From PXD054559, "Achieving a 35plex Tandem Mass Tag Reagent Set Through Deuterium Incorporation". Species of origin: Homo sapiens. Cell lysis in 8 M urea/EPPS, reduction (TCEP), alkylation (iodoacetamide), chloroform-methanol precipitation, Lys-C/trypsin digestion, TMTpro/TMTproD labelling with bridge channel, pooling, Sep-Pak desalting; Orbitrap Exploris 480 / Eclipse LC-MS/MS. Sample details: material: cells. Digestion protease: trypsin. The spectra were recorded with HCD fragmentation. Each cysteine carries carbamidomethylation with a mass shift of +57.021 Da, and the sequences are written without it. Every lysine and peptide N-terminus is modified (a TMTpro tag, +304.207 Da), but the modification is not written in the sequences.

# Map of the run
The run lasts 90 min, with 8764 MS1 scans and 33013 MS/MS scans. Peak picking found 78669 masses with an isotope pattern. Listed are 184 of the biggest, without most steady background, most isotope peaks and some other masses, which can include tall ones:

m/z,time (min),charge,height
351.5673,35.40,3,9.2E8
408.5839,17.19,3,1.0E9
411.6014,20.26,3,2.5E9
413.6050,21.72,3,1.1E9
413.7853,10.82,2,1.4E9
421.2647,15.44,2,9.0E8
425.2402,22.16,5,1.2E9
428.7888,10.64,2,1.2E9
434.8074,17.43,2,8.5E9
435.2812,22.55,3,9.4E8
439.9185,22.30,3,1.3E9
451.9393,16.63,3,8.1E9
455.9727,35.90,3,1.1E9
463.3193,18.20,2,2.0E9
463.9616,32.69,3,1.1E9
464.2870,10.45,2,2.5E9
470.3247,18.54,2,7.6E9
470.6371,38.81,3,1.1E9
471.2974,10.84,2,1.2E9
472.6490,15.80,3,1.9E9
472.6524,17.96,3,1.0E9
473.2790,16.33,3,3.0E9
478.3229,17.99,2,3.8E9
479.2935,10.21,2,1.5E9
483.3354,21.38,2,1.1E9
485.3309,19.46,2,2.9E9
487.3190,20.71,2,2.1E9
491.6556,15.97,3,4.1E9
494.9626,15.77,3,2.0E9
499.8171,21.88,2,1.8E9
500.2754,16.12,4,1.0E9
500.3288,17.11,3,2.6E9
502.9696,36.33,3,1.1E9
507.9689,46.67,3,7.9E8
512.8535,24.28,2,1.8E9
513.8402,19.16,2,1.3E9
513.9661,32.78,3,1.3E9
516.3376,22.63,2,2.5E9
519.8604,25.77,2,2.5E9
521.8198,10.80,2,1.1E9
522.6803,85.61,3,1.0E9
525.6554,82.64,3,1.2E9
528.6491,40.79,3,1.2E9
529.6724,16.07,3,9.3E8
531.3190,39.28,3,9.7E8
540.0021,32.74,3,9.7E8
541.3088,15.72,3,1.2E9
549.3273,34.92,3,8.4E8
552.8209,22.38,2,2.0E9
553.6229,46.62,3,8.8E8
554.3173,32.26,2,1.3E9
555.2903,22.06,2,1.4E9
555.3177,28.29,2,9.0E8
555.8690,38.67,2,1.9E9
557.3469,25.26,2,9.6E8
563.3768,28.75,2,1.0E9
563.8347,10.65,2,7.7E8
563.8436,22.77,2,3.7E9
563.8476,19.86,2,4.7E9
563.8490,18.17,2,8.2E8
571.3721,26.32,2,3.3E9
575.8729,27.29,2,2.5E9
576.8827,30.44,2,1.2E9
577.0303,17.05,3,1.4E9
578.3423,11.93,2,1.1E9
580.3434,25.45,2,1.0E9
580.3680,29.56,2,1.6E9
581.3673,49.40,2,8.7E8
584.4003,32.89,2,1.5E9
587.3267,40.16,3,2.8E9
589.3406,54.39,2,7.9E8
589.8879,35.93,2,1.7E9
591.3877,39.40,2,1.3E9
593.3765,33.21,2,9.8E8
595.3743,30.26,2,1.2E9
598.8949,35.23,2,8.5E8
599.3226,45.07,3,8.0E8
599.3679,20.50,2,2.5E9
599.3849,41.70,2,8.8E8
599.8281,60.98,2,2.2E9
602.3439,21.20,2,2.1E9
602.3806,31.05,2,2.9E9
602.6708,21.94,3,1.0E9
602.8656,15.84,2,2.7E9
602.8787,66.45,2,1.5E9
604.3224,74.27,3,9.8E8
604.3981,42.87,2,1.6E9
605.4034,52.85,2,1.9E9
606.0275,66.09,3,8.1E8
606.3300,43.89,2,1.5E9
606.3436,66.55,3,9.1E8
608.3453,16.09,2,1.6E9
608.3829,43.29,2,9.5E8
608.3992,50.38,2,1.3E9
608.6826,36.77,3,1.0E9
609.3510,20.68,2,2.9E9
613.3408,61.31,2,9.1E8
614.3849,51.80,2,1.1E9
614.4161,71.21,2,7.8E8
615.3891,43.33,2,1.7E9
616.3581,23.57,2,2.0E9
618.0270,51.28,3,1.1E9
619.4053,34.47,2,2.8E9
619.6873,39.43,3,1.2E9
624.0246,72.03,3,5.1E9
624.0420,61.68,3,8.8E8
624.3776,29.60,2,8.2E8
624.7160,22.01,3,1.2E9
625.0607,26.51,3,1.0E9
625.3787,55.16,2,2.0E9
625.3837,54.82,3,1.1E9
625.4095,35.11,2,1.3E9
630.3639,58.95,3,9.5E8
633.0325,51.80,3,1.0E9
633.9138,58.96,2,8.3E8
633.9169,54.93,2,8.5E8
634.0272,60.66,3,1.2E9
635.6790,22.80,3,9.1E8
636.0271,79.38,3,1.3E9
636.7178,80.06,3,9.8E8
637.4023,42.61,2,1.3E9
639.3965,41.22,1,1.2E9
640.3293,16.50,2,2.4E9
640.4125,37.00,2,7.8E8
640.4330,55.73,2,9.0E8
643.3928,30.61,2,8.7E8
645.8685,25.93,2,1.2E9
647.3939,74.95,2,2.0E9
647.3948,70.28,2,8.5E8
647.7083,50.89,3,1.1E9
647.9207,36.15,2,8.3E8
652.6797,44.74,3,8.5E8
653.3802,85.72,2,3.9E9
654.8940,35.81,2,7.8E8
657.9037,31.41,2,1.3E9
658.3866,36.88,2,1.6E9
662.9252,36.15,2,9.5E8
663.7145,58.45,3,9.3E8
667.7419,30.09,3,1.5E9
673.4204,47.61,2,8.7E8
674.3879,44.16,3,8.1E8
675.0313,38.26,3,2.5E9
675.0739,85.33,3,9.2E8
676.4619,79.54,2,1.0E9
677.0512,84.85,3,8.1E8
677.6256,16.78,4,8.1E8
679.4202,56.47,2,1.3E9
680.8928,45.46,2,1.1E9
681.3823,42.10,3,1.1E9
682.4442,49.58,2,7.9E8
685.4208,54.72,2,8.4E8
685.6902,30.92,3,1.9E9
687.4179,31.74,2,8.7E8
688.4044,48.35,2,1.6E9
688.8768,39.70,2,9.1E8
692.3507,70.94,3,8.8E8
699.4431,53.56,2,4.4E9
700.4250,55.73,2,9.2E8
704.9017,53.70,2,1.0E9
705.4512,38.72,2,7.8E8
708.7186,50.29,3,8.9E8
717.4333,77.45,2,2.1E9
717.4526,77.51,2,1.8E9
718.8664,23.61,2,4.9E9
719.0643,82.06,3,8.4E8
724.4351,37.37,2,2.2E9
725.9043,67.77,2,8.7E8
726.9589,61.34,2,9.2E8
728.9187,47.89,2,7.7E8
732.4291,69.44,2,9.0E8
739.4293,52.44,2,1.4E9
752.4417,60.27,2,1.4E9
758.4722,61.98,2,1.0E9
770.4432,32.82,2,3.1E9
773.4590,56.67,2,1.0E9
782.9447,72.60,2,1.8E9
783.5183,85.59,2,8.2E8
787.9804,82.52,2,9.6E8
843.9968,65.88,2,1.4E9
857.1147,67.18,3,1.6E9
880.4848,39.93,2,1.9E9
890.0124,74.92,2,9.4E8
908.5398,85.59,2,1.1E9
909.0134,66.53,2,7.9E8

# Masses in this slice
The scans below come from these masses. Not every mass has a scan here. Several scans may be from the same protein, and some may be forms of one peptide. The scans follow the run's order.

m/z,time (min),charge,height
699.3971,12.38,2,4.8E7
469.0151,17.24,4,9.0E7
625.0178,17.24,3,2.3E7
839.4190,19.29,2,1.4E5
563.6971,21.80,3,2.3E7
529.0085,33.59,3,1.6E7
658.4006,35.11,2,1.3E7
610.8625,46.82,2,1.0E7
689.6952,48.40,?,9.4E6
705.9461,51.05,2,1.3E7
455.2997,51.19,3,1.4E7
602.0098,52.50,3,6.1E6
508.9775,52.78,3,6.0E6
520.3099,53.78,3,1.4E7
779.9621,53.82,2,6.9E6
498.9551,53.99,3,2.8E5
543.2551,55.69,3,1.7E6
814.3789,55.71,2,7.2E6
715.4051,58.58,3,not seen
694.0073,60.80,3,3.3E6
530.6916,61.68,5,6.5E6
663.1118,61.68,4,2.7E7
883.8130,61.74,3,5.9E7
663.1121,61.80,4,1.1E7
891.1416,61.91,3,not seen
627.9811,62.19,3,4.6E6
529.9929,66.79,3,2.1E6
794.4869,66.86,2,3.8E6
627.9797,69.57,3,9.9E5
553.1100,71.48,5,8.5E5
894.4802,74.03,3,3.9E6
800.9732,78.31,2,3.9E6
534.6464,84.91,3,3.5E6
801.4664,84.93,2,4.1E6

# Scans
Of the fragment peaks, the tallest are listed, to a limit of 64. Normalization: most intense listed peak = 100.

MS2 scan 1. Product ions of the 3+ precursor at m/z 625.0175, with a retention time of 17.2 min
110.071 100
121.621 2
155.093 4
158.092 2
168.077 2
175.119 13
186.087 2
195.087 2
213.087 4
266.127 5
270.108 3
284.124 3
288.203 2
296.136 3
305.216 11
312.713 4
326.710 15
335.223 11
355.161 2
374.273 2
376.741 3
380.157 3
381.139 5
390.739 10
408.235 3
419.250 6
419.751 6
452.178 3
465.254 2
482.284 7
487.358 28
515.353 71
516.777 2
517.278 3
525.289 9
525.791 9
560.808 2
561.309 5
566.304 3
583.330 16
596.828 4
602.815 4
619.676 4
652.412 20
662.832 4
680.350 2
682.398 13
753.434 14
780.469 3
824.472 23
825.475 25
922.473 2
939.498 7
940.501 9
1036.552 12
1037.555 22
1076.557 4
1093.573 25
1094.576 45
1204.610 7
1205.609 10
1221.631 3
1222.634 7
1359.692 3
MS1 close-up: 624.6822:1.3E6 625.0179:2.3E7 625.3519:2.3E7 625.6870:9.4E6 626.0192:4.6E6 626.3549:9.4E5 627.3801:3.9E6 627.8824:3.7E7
What each peak is: y(1) = 175.119; y(2) = 288.203; y(4) = 482.284; y(5) = 583.330; y(6) = 682.398; y(7) = 753.434; y(8) = 824.472; y(9) = 939.498; y(10) = 1036.552; y(11) = 1093.573; y(12) = 1221.631; b(2) = 515.353; b(3) = 652.412; b(3) 2+ = 326.710; b(4) = 780.469; b(4) 2+ = 390.739; b(5) 2+ = 419.250; b(7) 2+ = 525.289; b(8) 2+ = 560.808; y(1)-NH3 = 158.092; y(3)-NH3 = 408.235; y(4)-NH3 = 465.254; y(5)-NH3 = 566.304; y(9)-NH3 = 922.473; y(11)-NH3 = 1076.557; y(12)-NH3 = 1204.610; b(7)-NH3 2+ = 516.777; a(1) = 374.273; a(2) = 487.358; internal QG = 186.087; internal GH = 195.087; internal PD = 213.087; internal HQ = 266.127; internal GPD = 270.108; internal PDA = 284.124; internal TGH = 296.136; internal PDAA = 355.161; immonium H = 110.071; cleaved tag = 305.216; b(5) 2+ 13C = 419.751; b(7) 2+ 13C = 525.791
Proposed peptide: PIHQGPDAAVTGHIR
Estimated probability: 99%
From: Coatomer subunit beta (COPB1, P53618)

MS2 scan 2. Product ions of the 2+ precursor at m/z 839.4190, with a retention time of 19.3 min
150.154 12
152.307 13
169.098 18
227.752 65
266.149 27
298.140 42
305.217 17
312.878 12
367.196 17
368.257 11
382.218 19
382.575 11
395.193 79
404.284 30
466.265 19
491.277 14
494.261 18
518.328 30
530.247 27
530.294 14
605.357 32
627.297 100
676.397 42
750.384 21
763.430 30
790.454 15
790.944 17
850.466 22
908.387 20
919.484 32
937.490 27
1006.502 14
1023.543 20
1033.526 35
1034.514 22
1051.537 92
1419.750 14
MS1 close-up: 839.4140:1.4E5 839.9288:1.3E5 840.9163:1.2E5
What each peak is: y(5) = 530.247; y(6) = 627.297; b(1) = 404.284; b(2) = 518.328; b(3) = 605.357; b(4) = 676.397; b(5) = 763.430; b(6) = 850.466; b(7) = 937.490; b(8) = 1051.537; b(7)-H2O = 919.484; b(8)-H2O = 1033.526; b(8)-NH3 = 1034.514; a(8) = 1023.543; internal PA = 169.098; internal PPA = 266.149; internal PAE = 298.140; internal PPAE = 395.193; internal PPAEV = 494.261; cleaved tag = 305.217
Proposed peptide: VNSASSSNPPAEVD
Estimated probability: 99%
From: Polymerase delta-interacting protein 3 (POLDIP3, Q9BY77)

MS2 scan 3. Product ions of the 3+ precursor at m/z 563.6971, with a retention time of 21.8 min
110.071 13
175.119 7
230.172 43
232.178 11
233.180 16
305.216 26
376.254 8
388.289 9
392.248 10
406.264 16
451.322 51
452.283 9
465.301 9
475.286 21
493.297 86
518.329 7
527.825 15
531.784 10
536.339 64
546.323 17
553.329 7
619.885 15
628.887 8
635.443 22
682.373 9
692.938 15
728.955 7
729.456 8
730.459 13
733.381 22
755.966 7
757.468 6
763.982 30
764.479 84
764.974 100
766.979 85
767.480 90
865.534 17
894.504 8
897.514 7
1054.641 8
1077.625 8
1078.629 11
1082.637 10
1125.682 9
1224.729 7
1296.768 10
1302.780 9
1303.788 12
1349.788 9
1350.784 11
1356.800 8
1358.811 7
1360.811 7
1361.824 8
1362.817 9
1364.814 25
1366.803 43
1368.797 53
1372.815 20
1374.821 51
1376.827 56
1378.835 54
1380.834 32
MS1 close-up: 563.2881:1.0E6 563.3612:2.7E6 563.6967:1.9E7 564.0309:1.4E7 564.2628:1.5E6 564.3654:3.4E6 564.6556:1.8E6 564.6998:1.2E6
What each peak is: y(1) = 451.322; y(3) = 635.443; y(5) = 865.534; b(1) = 392.248; b(4) = 1054.641; b(4) 2+ = 527.825; b(5) = 1125.682; b(6) 2+ = 619.885; cleaved tag = 305.216
Proposed peptide: SKTEALK
Estimated probability: 99%
From: Coatomer subunit beta (COPB1, P53618)

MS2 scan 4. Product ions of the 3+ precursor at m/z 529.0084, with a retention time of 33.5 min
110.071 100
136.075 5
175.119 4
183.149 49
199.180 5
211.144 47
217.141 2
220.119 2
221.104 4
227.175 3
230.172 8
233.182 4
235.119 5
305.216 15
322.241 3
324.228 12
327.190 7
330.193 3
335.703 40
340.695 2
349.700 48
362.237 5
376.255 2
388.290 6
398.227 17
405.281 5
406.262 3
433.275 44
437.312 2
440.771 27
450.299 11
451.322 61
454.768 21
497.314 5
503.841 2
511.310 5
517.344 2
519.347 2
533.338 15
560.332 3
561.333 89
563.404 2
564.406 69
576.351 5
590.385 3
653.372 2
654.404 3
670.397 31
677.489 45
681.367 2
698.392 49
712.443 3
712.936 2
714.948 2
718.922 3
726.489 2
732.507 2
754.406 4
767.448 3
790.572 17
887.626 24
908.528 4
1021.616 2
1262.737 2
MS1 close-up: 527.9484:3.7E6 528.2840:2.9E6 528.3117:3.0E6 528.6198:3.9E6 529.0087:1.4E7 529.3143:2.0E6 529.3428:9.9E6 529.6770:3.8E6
What each peak is: y(1) = 451.322; y(2) = 564.406; y(3) = 677.489; y(4) = 790.572; y(5) = 887.626; b(1) = 433.275; b(2) = 561.333; b(3) = 698.392; b(3) 2+ = 349.700; b(4) 2+ = 398.227; b(5) = 908.528; b(5) 2+ = 454.768; b(6) = 1021.616; b(6) 2+ = 511.310; b(3)-NH3 = 681.367; b(3)-H2O 2+ = 340.695; a(1) = 405.281; a(2) = 533.338; a(3) = 670.397; internal PL-CO = 183.149; internal LI-CO = 199.180; internal PL = 211.144; internal LI = 227.175; internal HP = 235.119; internal PLI = 324.228; internal PLIL = 437.312; immonium H = 110.071; cleaved tag = 305.216
Proposed peptide: QQHPLILK
Estimated probability: 99%
From: Glutamine and serine-rich protein 1 (QSER1, Q2KHR3)

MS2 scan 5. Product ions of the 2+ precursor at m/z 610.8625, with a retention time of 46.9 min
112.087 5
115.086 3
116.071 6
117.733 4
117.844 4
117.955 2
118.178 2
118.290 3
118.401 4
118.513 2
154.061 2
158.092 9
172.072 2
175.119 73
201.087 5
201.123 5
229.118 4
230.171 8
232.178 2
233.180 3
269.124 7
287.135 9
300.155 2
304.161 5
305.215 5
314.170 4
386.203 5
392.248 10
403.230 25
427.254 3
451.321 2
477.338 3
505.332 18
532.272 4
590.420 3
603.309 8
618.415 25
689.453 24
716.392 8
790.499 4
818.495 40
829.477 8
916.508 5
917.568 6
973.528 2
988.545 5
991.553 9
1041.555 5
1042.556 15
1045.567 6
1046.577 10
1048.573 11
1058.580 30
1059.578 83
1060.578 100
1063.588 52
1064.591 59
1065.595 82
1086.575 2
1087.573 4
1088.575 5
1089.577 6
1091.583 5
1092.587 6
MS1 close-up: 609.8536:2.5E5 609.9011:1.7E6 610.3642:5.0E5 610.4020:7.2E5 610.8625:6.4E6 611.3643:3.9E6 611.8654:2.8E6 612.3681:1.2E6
What each peak is: y(1) = 175.119; y(2) = 304.161; y(3) = 403.230; y(4) = 532.272; y(5) = 603.309; y(6) = 716.392; y(7) = 829.477; b(1) = 392.248; b(2) = 505.332; b(3) = 618.415; b(4) = 689.453; b(5) = 818.495; b(6) = 917.568; y(1)-NH3 = 158.092; y(2)-NH3 = 287.135; y(3)-NH3 = 386.203; a(2) = 477.338; a(3) = 590.420; a(5) = 790.499; internal AEV = 300.155; internal LAE = 314.170; internal LLAE = 427.254; immonium R-NH3 = 112.087; cleaved tag = 305.215
Proposed peptide: SLLAEVER
Estimated probability: 99%
From: Luc7-like protein 3 (LUC7L3, O95232)

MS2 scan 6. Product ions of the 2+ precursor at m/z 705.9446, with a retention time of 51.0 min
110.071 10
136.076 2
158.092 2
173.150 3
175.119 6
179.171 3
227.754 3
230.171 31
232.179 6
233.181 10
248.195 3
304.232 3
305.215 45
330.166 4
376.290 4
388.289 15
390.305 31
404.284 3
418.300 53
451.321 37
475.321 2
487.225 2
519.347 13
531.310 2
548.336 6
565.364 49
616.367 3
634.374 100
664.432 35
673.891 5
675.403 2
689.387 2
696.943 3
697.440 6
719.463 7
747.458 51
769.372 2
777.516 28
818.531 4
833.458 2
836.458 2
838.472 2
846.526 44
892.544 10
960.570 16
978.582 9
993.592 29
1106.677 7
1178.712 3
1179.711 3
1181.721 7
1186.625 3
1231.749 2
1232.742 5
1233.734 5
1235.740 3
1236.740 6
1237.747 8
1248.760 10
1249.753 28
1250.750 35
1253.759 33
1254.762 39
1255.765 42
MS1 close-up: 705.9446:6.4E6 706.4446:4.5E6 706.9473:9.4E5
What each peak is: y(1) = 451.321; y(2) = 565.364; y(3) = 664.432; y(4) = 777.516; y(5) = 892.544; y(6) = 993.592; b(1) = 418.300; b(2) = 519.347; b(3) = 634.374; b(4) = 747.458; b(5) = 846.526; b(6) = 960.570; y(2)-NH3 = 548.336; b(3)-H2O = 616.367; a(1) = 390.305; a(4) = 719.463; a(5) = 818.531; parent-H2O 2+ = 696.943; internal TDI = 330.166; cleaved tag = 305.215
Proposed peptide: ITDIVNK
Estimated probability: 99%
From: Ral GTPase-activating protein subunit beta (RALGAPB, Q86X10)

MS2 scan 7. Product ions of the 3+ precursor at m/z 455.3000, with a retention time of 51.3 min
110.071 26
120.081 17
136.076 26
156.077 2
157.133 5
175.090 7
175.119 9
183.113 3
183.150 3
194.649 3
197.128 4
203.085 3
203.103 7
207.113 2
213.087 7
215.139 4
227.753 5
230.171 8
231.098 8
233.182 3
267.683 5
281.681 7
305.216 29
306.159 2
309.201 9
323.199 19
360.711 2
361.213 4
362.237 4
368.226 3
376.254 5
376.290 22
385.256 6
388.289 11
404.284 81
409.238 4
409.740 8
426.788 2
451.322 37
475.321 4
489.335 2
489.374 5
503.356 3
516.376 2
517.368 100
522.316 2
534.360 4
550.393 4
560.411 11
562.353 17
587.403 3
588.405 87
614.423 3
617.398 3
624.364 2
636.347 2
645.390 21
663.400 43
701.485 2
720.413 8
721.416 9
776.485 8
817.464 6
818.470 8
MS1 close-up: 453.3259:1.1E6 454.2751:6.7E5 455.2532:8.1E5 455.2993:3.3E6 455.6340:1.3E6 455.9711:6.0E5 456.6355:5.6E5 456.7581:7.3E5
What each peak is: y(1) = 451.322; y(2) = 534.360; y(2) 2+ = 267.683; y(3) = 663.400; y(4) = 776.485; b(1) = 404.284; b(2) = 517.368; b(3) = 588.405; b(4) = 701.485; y(3)-H2O = 645.390; y(3)-H2O 2+ = 323.199; a(1) = 376.290; a(2) = 489.374; a(3) = 560.411; internal ET[-18.0106] = 213.087; cleaved tag = 305.216
Proposed peptide: VLAIET[-18.0106]K
Estimated probability: 85%
From: Gamma-tubulin complex component 2 (TUBGCP2, Q9BSJ2)

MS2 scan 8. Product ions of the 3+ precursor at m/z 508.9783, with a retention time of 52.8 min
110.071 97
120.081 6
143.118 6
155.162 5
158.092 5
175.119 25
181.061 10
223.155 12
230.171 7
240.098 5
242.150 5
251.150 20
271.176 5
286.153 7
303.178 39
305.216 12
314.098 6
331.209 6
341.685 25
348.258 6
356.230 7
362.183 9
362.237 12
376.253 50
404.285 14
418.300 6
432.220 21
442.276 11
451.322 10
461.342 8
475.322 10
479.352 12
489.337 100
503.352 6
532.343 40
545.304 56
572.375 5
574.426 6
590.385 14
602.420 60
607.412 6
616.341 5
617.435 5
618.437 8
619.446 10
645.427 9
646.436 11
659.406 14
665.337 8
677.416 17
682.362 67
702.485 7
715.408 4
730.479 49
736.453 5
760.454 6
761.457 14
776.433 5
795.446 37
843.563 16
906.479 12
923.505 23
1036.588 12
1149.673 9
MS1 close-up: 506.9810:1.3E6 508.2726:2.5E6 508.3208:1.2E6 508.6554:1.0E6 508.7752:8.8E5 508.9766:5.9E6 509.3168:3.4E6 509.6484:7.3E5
What each peak is: y(1) = 175.119; y(2) = 303.178; y(3) = 432.220; y(4) = 545.304; y(5) = 682.362; y(5) 2+ = 341.685; y(6) = 795.446; y(7) = 923.505; y(8) = 1036.588; y(9) = 1149.673; b(1) = 376.253; b(2) = 489.337; b(3) = 602.420; b(4) = 730.479; b(5) = 843.563; y(1)-NH3 = 158.092; y(2)-NH3 = 286.153; y(5)-NH3 = 665.337; y(7)-NH3 = 906.479; a(1) = 348.258; a(2) = 461.342; a(3) = 574.426; a(4) = 702.485; internal LH-CO = 223.155; internal LQ = 242.150; internal LH = 251.150; immonium H = 110.071; cleaved tag = 305.216
Proposed peptide: ALLQLHLEQR
Estimated probability: 99%
From: Tumor suppressor candidate gene 1 protein (TUSC1, Q2TAM9)

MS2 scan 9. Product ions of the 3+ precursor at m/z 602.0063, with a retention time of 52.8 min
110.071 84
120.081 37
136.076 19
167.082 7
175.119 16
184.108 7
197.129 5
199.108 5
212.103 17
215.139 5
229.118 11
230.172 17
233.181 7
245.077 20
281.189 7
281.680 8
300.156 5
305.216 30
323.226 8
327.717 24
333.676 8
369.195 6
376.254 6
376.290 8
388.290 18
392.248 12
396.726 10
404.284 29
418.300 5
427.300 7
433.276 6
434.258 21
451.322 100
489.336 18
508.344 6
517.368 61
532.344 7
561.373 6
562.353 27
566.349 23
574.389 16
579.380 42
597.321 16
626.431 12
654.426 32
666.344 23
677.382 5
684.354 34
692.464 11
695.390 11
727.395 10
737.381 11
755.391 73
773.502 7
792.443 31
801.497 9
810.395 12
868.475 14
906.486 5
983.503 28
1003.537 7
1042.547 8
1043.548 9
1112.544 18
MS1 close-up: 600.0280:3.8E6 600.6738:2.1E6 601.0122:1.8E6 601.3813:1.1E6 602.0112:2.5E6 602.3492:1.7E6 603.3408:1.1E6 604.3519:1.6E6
What each peak is: y(1) = 451.322; y(2) = 579.380; y(3) = 692.464; b(1) = 434.258; b(2) = 597.321; b(3) = 684.354; b(4) = 755.391; b(5) = 868.475; b(6) = 983.503; b(7) = 1112.544; y(2)-H2O = 561.373; y(2)-NH3 = 562.353; y(2)-NH3 2+ = 281.680; b(3)-H2O = 666.344; b(4)-H2O = 737.381; a(4) = 727.395; internal ALD = 300.156; immonium Y = 136.076; cleaved tag = 305.216
Proposed peptide: EYSALDELQK
Estimated probability: 99%
From: RWD domain-containing protein 3 (RWDD3, Q9Y3V2)

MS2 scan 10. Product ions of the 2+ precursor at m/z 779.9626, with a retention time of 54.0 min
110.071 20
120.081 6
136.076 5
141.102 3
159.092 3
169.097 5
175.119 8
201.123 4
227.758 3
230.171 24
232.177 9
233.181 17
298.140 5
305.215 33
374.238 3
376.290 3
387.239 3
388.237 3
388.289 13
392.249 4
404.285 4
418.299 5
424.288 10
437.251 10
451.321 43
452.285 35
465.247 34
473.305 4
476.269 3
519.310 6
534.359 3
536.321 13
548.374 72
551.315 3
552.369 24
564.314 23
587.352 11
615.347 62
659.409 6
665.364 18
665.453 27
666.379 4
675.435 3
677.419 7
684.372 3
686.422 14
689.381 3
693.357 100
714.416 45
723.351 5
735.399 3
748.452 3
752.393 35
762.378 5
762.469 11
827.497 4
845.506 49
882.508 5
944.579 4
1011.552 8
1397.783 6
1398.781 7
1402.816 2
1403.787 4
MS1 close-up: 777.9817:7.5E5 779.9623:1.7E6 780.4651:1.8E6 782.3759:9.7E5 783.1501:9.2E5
What each peak is: y(1) = 451.321; y(2) = 548.374; y(3) = 677.419; y(4) = 748.452; y(5) = 845.506; y(6) = 944.579; b(1) = 452.285; b(2) = 615.347; b(3) = 714.416; b(5) = 882.508; b(6) = 1011.552; y(3)-H2O = 659.409; y(5)-H2O = 827.497; a(1) = 424.288; a(2) = 587.352; a(3) = 686.422; internal PA-CO = 141.102; internal PA = 169.097; internal PAE = 298.140; immonium F = 120.081; immonium Y = 136.076; cleaved tag = 305.215
Proposed peptide: FYVPAEPK
Estimated probability: 99%
From: Large ribosomal subunit protein uL30 (RPL7, P18124)

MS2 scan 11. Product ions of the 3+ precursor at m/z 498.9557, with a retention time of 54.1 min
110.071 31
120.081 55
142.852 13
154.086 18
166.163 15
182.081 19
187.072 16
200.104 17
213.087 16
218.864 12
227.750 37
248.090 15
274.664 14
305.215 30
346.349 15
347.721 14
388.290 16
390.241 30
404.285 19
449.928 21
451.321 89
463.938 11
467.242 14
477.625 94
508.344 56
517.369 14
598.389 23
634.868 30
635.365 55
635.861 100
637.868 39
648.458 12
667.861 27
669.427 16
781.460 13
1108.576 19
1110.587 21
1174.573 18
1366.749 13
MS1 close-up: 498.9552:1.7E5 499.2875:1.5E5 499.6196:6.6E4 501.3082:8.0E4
What each peak is: nothing assigned
Proposed peptide: not identified

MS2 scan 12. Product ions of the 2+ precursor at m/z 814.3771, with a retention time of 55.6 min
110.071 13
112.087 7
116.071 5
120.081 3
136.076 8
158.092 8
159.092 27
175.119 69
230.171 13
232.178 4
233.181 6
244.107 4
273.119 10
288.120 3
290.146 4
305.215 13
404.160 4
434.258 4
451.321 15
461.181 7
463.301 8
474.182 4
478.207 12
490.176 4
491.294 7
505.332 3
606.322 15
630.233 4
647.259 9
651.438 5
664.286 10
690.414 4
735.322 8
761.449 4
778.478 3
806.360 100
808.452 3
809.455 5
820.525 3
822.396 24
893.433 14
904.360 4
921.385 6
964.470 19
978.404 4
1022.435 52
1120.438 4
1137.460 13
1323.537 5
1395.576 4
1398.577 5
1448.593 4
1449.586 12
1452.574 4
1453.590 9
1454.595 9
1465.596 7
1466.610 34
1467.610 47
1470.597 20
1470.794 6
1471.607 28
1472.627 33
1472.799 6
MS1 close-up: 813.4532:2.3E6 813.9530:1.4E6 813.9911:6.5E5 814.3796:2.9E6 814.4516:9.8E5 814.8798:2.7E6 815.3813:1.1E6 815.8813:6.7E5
What each peak is: y(1) = 175.119; y(2) = 290.146; y(4) = 478.207; y(5) = 664.286; y(6) = 735.322; y(7) = 806.360; y(8) = 921.385; y(9) = 1022.435; y(10) = 1137.460; b(1) = 491.294; b(2) = 606.322; b(4) = 822.396; b(5) = 893.433; b(6) = 964.470; y(1)-NH3 = 158.092; y(2)-NH3 = 273.119; y(3)-NH3 = 404.160; y(4)-NH3 = 461.181; y(5)-NH3 = 647.259; y(8)-NH3 = 904.360; y(10)-NH3 = 1120.438; a(1) = 463.301; internal WG = 244.107; internal TDA = 288.120; internal WGMD = 490.176; immonium R-NH3 = 112.087; immonium W = 159.092; cleaved tag = 305.215
Proposed peptide: WDTDAAWGMDR
Estimated probability: 99%
From: ADP-ribosylation factor GTPase-activating protein 2 (ARFGAP2, Q8N6H7)

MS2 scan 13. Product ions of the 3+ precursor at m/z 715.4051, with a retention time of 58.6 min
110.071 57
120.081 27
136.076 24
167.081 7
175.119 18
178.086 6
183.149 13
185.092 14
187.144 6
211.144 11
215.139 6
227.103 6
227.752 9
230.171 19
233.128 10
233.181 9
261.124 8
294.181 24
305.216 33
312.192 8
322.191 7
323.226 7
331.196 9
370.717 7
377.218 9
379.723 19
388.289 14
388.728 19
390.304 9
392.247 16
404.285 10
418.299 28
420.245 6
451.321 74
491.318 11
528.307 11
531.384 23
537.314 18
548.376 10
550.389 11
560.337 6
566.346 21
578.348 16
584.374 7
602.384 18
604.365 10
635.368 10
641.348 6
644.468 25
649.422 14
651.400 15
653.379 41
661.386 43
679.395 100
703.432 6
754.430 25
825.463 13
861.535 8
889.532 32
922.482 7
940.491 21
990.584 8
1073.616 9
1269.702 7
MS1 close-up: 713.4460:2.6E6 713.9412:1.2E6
What each peak is: y(1) = 451.321; y(2) = 566.346; y(3) = 653.379; y(4) = 754.430; y(5) = 825.463; y(6) = 940.491; b(1) = 392.247; b(2) = 491.318; b(3) = 578.348; b(4) = 679.395; b(6) = 889.532; b(7) = 990.584; y(3)-H2O = 635.368; y(6)-H2O = 922.482; b(3)-H2O = 560.337; b(4)-H2O = 661.386; b(8)-H2O = 1073.616; a(4) = 651.400; a(6) = 861.535; internal PL-CO = 183.149; internal LT-CO = 187.144; internal PL = 211.144; internal LT = 215.139; internal TPL-H2O = 294.181; internal TPL = 312.192; internal PLTTLD = 641.348; cleaved tag = 305.216
Proposed peptide: SVSTPLTTLDATSDK
Estimated probability: 99%
From: Glutamine and serine-rich protein 1 (QSER1, Q2KHR3)

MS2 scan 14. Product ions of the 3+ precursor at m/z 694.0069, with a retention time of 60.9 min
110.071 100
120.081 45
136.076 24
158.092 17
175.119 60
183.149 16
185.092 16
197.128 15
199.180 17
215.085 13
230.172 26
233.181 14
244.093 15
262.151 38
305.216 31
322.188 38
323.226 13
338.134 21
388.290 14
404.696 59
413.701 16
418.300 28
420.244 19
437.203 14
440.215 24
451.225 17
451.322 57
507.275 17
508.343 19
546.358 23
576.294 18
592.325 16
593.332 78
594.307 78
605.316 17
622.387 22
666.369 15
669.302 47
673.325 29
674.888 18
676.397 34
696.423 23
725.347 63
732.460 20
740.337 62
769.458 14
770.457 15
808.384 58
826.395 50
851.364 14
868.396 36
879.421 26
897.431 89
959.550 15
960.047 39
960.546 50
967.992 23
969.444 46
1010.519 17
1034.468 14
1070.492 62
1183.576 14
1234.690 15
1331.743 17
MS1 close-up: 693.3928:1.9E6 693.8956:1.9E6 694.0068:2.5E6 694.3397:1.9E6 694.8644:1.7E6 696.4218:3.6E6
What each peak is: y(1) = 175.119; y(2) = 322.188; y(3) = 451.225; y(5) = 669.302; y(6) = 740.337; y(7) = 868.396; y(8) = 969.444; y(9) = 1070.492; y(10) = 1183.576; b(1) = 420.244; b(2) = 507.275; b(3) = 594.307; b(4) = 725.347; b(5) = 826.395; b(6) = 897.431; b(7) = 1010.519; y(1)-NH3 = 158.092; y(7)-NH3 = 851.364; b(3)-H2O = 576.294; b(5)-H2O = 808.384; b(6)-H2O = 879.421; immonium F = 120.081; cleaved tag = 305.216
Proposed peptide: DSSMTAITTQASMEFR
Estimated probability: 99%
From: Ral GTPase-activating protein subunit beta (RALGAPB, Q86X10)

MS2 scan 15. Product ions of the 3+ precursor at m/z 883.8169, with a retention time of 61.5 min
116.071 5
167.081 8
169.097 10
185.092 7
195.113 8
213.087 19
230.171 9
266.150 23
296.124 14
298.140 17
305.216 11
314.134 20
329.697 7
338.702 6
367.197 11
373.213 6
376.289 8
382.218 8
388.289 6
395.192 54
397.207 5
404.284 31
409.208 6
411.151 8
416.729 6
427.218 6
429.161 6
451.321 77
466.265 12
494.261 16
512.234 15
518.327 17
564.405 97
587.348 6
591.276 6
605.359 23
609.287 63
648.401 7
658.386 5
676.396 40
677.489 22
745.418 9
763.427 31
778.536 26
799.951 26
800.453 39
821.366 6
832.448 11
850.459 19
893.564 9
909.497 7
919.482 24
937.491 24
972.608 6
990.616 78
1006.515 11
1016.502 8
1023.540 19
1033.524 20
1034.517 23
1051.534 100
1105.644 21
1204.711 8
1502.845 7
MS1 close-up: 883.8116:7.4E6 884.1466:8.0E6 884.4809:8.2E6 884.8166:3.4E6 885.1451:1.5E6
Against scan 2, the neutral mass is about 971.61 Da heavier. The peaks in common include scan 2's b(1), b(2), b(3), b(4), b(5), b(6), b(7) and b(8).
What each peak is: y(1) = 451.321; y(2) = 564.405; y(3) = 677.489; y(4) = 778.536; y(5) = 893.564; y(6) = 990.616; y(7) = 1105.644; y(8) = 1204.711; y(12) 2+ = 799.951; b(1) = 404.284; b(2) = 518.327; b(3) = 605.359; b(4) = 676.396; b(5) = 763.427; b(6) = 850.459; b(7) = 937.491; b(8) = 1051.534; y(6)-H2O = 972.608; b(3)-H2O = 587.348; b(4)-H2O = 658.386; b(5)-H2O = 745.418; b(6)-H2O = 832.448; b(7)-H2O = 919.482; b(8)-H2O = 1033.524; b(8)-NH3 = 1034.517; a(1) = 376.289; a(4) = 648.401; a(7) = 909.497; a(8) = 1023.540; internal PA = 169.097; internal DP-CO = 185.092; internal PP = 195.113; internal DP = 213.087; internal PPA = 266.150; internal PDT-H2O = 296.124; internal PAE = 298.140; internal PDT = 314.134; internal PPAE = 395.192; internal PAEV = 397.207; internal PDTI = 427.218; internal DPDT = 429.161; internal PPAEV = 494.261; internal PAEVD = 512.234; internal PPAEVD = 609.287; cleaved tag = 305.216; y(12) 2+ 13C = 800.453
Proposed peptide: VNSASSSNPPAEVDPDTILK
Estimated probability: 99%
From: Polymerase delta-interacting protein 3 (POLDIP3, Q9BY77)

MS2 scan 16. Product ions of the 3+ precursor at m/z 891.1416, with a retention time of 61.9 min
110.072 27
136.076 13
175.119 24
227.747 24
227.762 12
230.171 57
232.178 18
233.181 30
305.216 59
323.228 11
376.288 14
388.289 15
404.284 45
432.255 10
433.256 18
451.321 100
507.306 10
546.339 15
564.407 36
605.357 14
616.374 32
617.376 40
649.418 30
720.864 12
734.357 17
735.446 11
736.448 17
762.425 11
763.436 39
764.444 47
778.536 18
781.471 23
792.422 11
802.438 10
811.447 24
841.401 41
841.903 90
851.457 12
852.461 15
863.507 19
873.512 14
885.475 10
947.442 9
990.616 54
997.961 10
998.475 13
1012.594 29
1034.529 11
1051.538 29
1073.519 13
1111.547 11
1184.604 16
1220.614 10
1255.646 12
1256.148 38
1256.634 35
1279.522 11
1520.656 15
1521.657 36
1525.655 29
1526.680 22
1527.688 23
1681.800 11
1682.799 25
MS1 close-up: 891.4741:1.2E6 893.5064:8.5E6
What each peak is: y(1) = 451.321; y(2) = 564.407; y(4) = 778.536; y(6) = 990.616; y(11) 2+ = 762.425; b(1) = 404.284; b(3) = 605.357; b(5) = 763.436; b(8) = 1051.538; b(14) = 1681.800; y(12)-NH3 2+ = 802.438; a(1) = 376.288; parent-NH3 3+ = 885.475; cleaved tag = 305.216
Proposed peptide: VNSASSSNPPAEVDPDTILK + a sodium ion in place of a proton (+21.982 Da) (site open)
Estimated probability: 40%
From: Polymerase delta-interacting protein 3 (POLDIP3, Q9BY77), if the peptide is right

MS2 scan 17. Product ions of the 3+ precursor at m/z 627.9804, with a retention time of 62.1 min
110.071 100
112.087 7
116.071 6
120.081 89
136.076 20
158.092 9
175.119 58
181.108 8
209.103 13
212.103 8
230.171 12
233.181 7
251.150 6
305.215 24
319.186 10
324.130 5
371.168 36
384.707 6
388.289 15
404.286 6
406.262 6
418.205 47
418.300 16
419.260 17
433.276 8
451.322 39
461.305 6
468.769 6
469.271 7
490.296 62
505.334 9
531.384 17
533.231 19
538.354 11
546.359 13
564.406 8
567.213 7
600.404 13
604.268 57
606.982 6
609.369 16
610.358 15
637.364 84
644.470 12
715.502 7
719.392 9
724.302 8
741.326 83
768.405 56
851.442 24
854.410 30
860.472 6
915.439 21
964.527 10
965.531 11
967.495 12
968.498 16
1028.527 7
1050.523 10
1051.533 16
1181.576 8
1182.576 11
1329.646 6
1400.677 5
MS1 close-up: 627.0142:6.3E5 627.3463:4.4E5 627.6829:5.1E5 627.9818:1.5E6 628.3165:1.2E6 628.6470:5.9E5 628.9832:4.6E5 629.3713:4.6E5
What each peak is: y(1) = 175.119; y(3) = 418.205; y(4) = 533.231; y(5) = 604.268; y(6) = 741.326; y(6) 2+ = 371.168; y(7) = 854.410; y(8) = 967.495; b(1) = 419.260; b(2) = 490.296; b(3) = 637.364; b(4) = 768.405; b(5) = 915.439; b(6) = 1028.527; y(1)-NH3 = 158.092; y(6)-NH3 = 724.302; y(10)-CH4SO = 1181.576; b(5)-CH4SO = 851.442; b(6)-CH4SO = 964.527; a(3) = 609.369; internal HA-CO = 181.108; internal HA = 209.103; internal IH = 251.150; internal HAD = 324.130; immonium H = 110.071; immonium R-NH3 = 112.087; immonium F = 120.081; cleaved tag = 305.215; b(6)-CH4SO 13C = 965.531; y(10)-CH4SO 13C = 1182.576
Proposed peptide: NAFMM[+15.9949]LIHADQDR
Estimated probability: 99%
From: Coatomer subunit beta (COPB1, P53618)

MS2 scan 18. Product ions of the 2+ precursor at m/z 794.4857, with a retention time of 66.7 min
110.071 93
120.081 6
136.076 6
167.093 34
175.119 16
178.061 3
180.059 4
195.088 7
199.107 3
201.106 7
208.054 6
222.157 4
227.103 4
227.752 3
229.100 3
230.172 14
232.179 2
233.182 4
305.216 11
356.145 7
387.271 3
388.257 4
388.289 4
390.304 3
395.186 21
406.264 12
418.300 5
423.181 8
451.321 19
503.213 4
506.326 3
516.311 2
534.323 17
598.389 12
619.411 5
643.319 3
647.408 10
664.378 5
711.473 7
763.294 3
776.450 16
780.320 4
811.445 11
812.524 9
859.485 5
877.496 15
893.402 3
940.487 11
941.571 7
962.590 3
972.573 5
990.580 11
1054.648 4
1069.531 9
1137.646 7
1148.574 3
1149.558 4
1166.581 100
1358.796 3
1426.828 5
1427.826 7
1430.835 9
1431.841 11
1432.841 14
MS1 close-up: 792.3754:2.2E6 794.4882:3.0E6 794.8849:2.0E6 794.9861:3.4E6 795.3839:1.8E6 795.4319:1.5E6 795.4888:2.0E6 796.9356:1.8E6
What each peak is: y(1) = 451.321; y(2) = 598.389; y(3) = 711.473; y(4) = 812.524; b(1) = 406.264; b(4) = 776.450; b(5) = 877.496; b(6) = 990.580; b(7) = 1137.646; b(5)-H2O = 859.485; b(6)-H2O = 972.573; a(6) = 962.590; immonium F = 120.081; cleaved tag = 305.216
Proposed peptide: TEIQTLFK
Estimated probability: 98%
From: ADP-ribosylation factor GTPase-activating protein 2 (ARFGAP2, Q8N6H7)

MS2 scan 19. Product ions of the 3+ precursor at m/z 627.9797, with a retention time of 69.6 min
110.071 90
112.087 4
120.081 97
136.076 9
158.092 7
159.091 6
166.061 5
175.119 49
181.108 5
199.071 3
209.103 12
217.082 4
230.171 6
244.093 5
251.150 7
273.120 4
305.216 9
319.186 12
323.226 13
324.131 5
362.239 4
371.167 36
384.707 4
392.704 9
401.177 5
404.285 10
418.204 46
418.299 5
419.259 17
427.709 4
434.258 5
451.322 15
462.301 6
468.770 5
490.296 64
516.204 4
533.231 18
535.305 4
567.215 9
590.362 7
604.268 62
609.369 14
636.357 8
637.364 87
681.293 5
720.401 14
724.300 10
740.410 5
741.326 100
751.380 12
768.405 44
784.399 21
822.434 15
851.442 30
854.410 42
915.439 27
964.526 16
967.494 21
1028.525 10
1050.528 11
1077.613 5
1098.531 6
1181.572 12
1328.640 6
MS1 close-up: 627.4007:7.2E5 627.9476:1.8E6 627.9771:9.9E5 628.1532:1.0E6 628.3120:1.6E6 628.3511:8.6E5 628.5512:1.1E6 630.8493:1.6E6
Same precursor as scan 17, but 7 min later. A modification may sit on another residue here, which would move the fragments between the two sites. Shared peaks include scan 17's y(1), y(3), y(4), y(5), y(6), y(6) 2+, y(7) and y(8).
What each peak is: y(1) = 175.119; y(3) = 418.204; y(4) = 533.231; y(5) = 604.268; y(6) = 741.326; y(6) 2+ = 371.167; y(7) = 854.410; y(7) 2+ = 427.709; y(8) = 967.494; y(9) = 1098.531; b(1) = 419.259; b(2) = 490.296; b(3) = 637.364; b(4) = 784.399; b(5) = 915.439; b(6) = 1028.525; y(1)-NH3 = 158.092; y(2)-NH3 = 273.120; y(3)-NH3 = 401.177; y(4)-NH3 = 516.204; y(6)-NH3 = 724.300; y(10)-CH4SO = 1181.572; y(11)-CH4SO = 1328.640; b(4)-CH4SO = 720.401; b(5)-CH4SO = 851.442; b(6)-CH4SO = 964.526; b(7)-CH4SO = 1077.613; a(2) = 462.301; a(3) = 609.369; internal HA-CO = 181.108; internal HA = 209.103; internal DQ = 244.093; internal IH = 251.150; internal HAD = 324.131; immonium H = 110.071; immonium R-NH3 = 112.087; immonium F = 120.081; cleaved tag = 305.216
Proposed peptide: NAFM[+15.9949]MLIHADQDR
Estimated probability: 70%
Other contenders: NAFMM[+15.9949]LIHADQDR (30%)
These differ only in where the modification sits.
From: Coatomer subunit beta (COPB1, P53618)

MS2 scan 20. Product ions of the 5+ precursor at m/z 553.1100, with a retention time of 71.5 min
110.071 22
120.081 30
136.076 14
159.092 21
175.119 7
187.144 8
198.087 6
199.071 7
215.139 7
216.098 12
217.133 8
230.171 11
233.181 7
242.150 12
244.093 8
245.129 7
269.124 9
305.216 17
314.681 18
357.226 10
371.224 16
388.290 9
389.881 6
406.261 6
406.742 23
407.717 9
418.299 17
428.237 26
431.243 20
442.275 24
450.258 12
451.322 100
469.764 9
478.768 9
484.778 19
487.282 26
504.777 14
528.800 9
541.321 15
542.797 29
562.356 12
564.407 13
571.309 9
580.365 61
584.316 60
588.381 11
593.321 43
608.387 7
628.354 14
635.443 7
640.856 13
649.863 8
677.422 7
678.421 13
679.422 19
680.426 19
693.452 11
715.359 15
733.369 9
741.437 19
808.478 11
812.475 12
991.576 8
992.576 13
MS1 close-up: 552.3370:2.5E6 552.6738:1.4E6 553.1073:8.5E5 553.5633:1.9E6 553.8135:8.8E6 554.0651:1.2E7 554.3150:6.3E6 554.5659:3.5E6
What each peak is: y(1) = 451.322; y(2) = 580.365; y(3) = 693.452; y(4) = 808.478; b(1) = 442.275; b(2) = 628.354; b(2) 2+ = 314.681; b(3) = 741.437; b(3) 2+ = 371.224; b(4) = 812.475; b(4) 2+ = 406.742; b(5) 2+ = 450.258; b(6) 2+ = 478.768; b(7) 2+ = 542.797; b(8) 2+ = 593.321; b(9) 2+ = 649.863; y(2)-H2O = 562.356; b(6)-H2O 2+ = 469.764; b(8)-H2O 2+ = 584.316; b(9)-H2O 2+ = 640.856; internal TL-CO = 187.144; internal SQ-H2O = 198.087; internal TL = 215.139; internal SQ = 216.098; internal LQ = 242.150; internal QD = 244.093; immonium H = 110.071; immonium W = 159.092; cleaved tag = 305.216
Proposed peptide: HWIASGQTLLQASQQDLEK
Estimated probability: 99%
From: Liprin-beta-1 (PPFIBP1, Q86W92)

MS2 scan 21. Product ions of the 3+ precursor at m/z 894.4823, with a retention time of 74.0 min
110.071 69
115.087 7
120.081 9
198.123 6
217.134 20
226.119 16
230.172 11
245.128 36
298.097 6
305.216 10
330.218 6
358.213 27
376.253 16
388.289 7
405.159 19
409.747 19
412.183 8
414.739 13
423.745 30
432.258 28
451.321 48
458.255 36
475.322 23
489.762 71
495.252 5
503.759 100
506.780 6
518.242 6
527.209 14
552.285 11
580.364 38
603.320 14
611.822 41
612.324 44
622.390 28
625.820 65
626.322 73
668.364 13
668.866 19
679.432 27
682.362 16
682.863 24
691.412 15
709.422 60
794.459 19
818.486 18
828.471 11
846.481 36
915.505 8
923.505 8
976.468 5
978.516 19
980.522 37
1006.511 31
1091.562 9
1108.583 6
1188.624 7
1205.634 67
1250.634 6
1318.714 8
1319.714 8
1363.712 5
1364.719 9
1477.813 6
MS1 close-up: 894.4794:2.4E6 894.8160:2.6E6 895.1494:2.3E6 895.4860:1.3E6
What each peak is: y(1) = 451.321; y(2) = 580.364; y(3) = 679.432; y(4) = 794.459; y(5) = 923.505; y(6) = 980.522; y(7) = 1108.583; y(8) = 1205.634; y(8) 2+ = 603.320; y(9) = 1318.714; b(1) = 376.253; b(2) = 475.322; b(3) = 622.390; b(4) = 709.422; b(5) = 846.481; b(5) 2+ = 423.745; b(6) = 1006.511; b(6) 2+ = 503.759; b(7) 2+ = 552.285; b(8) = 1250.634; b(8) 2+ = 625.820; b(9) = 1363.712; b(9) 2+ = 682.362; y(7)-NH3 = 1091.562; b(4)-H2O = 691.412; b(5)-H2O = 828.471; b(5)-H2O 2+ = 414.739; a(5) = 818.486; a(6) = 978.516; internal PQ-CO = 198.123; internal PF-CO = 217.134; internal PQ = 226.119; internal PF = 245.128; internal HC = 298.097; internal PFL = 358.213; internal CPF = 405.159; internal PQGE = 412.183; internal CPFL = 518.242; internal PQGED = 527.209; immonium H = 110.071; immonium F = 120.081; cleaved tag = 305.216; b(8) 2+ 13C = 626.322; b(9) 2+ 13C = 682.863; y(9) 13C = 1319.714; b(9) 13C = 1364.719
Proposed peptide: AVFSHCPFLLPQGEDVEK
Estimated probability: 99%
From: m7GpppN-mRNA hydrolase (DCP2, Q8IU60)

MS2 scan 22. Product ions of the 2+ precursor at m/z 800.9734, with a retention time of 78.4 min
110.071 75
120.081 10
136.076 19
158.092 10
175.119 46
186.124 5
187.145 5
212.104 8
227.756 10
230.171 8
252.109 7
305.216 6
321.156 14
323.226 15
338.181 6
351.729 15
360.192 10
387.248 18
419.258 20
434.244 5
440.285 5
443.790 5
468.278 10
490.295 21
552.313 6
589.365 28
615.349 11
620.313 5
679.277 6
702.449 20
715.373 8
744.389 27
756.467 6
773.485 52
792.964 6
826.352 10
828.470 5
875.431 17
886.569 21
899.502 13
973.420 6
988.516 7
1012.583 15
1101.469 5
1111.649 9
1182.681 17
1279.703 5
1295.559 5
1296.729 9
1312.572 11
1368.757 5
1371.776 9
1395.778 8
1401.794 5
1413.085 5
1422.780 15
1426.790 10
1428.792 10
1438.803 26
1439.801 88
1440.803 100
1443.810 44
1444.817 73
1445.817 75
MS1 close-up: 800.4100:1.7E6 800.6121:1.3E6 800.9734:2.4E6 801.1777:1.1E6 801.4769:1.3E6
What each peak is: y(1) = 175.119; y(2) = 338.181; y(4) = 552.313; y(5) = 715.373; y(6) = 828.470; y(7) = 899.502; y(8) = 1012.583; y(9) = 1111.649; y(10) = 1182.681; b(1) = 419.258; b(2) = 490.295; b(3) = 589.365; b(4) = 702.449; b(5) = 773.485; b(6) = 886.569; y(1)-NH3 = 158.092; y(2)-NH3 = 321.156; y(3)-NH3 = 434.244; b(5)-NH3 = 756.467; immonium Y = 136.076; cleaved tag = 305.216
Proposed peptide: NAVLAIYTIYR
Estimated probability: 99%
From: Coatomer subunit beta (COPB1, P53618)

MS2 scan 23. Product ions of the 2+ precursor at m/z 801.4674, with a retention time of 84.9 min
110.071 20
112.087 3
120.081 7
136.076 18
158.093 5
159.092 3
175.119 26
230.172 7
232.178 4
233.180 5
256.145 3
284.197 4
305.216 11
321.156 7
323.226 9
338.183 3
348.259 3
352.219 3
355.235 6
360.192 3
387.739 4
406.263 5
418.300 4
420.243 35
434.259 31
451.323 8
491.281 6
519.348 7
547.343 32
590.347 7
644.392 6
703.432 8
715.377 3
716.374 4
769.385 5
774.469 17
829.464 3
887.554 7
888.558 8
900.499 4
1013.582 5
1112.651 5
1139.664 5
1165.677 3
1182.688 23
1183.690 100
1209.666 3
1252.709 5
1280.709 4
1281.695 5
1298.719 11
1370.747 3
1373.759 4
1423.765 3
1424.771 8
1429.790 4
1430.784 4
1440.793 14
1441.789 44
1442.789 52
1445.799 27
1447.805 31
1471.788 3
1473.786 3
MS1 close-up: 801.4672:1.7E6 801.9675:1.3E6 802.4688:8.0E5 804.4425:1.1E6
Relative to scan 22, this peptide measures about 0.99 Da heavier. Shared peaks include scan 22's y(1), y(2), y(5) and y(10). Shifted by that mass: that scan's b(1) to 420.243, b(2) to 491.281, b(3) to 590.347, b(4) to 703.432, b(5) to 774.469.
What each peak is: y(1) = 175.119; y(2) = 338.183; y(5) = 715.377; y(10) = 1182.688; b(1) = 420.243; b(2) = 491.281; b(3) = 590.347; b(4) = 703.432; b(5) = 774.469; b(6) = 887.554; y(1)-NH3 = 158.093; y(2)-NH3 = 321.156; internal AVL = 284.197; internal AVLA = 355.235; immonium R-NH3 = 112.087; immonium Y = 136.076; cleaved tag = 305.216
Proposed peptide: N[+0.9840]AVLAIYTIYR
Estimated probability: 99%
From: Coatomer subunit beta (COPB1, P53618)

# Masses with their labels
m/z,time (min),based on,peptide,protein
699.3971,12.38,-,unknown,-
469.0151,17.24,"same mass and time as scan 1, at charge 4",PIHQGPDAAVTGHIR,COPB1
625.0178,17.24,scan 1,PIHQGPDAAVTGHIR,COPB1
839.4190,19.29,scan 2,VNSASSSNPPAEVD,POLDIP3
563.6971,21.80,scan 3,SKTEALK,COPB1
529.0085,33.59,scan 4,QQHPLILK,QSER1
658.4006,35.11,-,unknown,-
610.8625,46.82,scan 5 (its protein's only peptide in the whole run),SLLAEVER,LUC7L3 (rests on one peptide)
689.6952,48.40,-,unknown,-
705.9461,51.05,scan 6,ITDIVNK,RALGAPB
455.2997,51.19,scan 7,VLAIET[-18.0106]K,TUBGCP2
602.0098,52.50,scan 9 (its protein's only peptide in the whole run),EYSALDELQK,RWDD3 (rests on one peptide)
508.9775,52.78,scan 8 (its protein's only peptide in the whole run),ALLQLHLEQR,TUSC1 (rests on one peptide)
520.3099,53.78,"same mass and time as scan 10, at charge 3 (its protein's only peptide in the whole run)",FYVPAEPK,RPL7 (rests on one peptide)
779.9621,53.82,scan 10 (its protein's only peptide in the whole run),FYVPAEPK,RPL7 (rests on one peptide)
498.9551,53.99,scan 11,unknown,-
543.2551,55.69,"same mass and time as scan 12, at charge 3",WDTDAAWGMDR,ARFGAP2
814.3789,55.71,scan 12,WDTDAAWGMDR,ARFGAP2
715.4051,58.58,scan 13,SVSTPLTTLDATSDK,QSER1
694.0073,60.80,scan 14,DSSMTAITTQASMEFR,RALGAPB
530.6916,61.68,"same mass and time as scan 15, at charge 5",VNSASSSNPPAEVDPDTILK,POLDIP3
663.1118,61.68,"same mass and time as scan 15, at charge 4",VNSASSSNPPAEVDPDTILK,POLDIP3
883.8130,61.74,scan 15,VNSASSSNPPAEVDPDTILK,POLDIP3
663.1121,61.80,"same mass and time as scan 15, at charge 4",VNSASSSNPPAEVDPDTILK,POLDIP3
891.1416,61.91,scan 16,VNSASSSNPPAEVDPDTILK + a sodium ion in place of a proton (+21.982 Da) (site open) (only a guess),"POLDIP3, if the peptide is right"
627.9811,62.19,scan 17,NAFMM[+15.9949]LIHADQDR,COPB1
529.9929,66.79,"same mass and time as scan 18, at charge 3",TEIQTLFK,ARFGAP2
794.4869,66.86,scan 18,TEIQTLFK,ARFGAP2
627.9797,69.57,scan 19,NAFM[+15.9949]MLIHADQDR (site uncertain),COPB1
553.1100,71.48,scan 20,HWIASGQTLLQASQQDLEK,PPFIBP1
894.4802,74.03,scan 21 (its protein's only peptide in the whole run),AVFSHCPFLLPQGEDVEK,DCP2 (rests on one peptide)
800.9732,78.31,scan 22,NAVLAIYTIYR,COPB1
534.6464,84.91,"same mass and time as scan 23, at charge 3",N[+0.9840]AVLAIYTIYR,COPB1
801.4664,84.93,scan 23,N[+0.9840]AVLAIYTIYR,COPB1

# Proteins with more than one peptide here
- Scans 1, 3, 17, 19, 22 and 23: 4 peptides of Coatomer subunit beta (COPB1, P53618). These scans cover residues 37-43, 154-164, 192-204 and 914-928 of its 953 residues.
- Scans 2 and 15: 2 peptides of Polymerase delta-interacting protein 3 (POLDIP3, Q9BY77). These scans cover residues 381-400 of its 421 residues. Scan 16 may belong here too.
- Scans 4 and 13: 2 peptides of Glutamine and serine-rich protein 1 (QSER1, Q2KHR3). These scans cover residues 678-685 and 1245-1259 of its 1735 residues.
- Scans 6 and 14: 2 peptides of Ral GTPase-activating protein subunit beta (RALGAPB, Q86X10). These scans cover residues 468-483 and 1463-1469 of its 1494 residues.
- Scans 12 and 18: 2 peptides of ADP-ribosylation factor GTPase-activating protein 2 (ARFGAP2, Q8N6H7). These scans cover residues 8-15 and 373-383 of its 521 residues.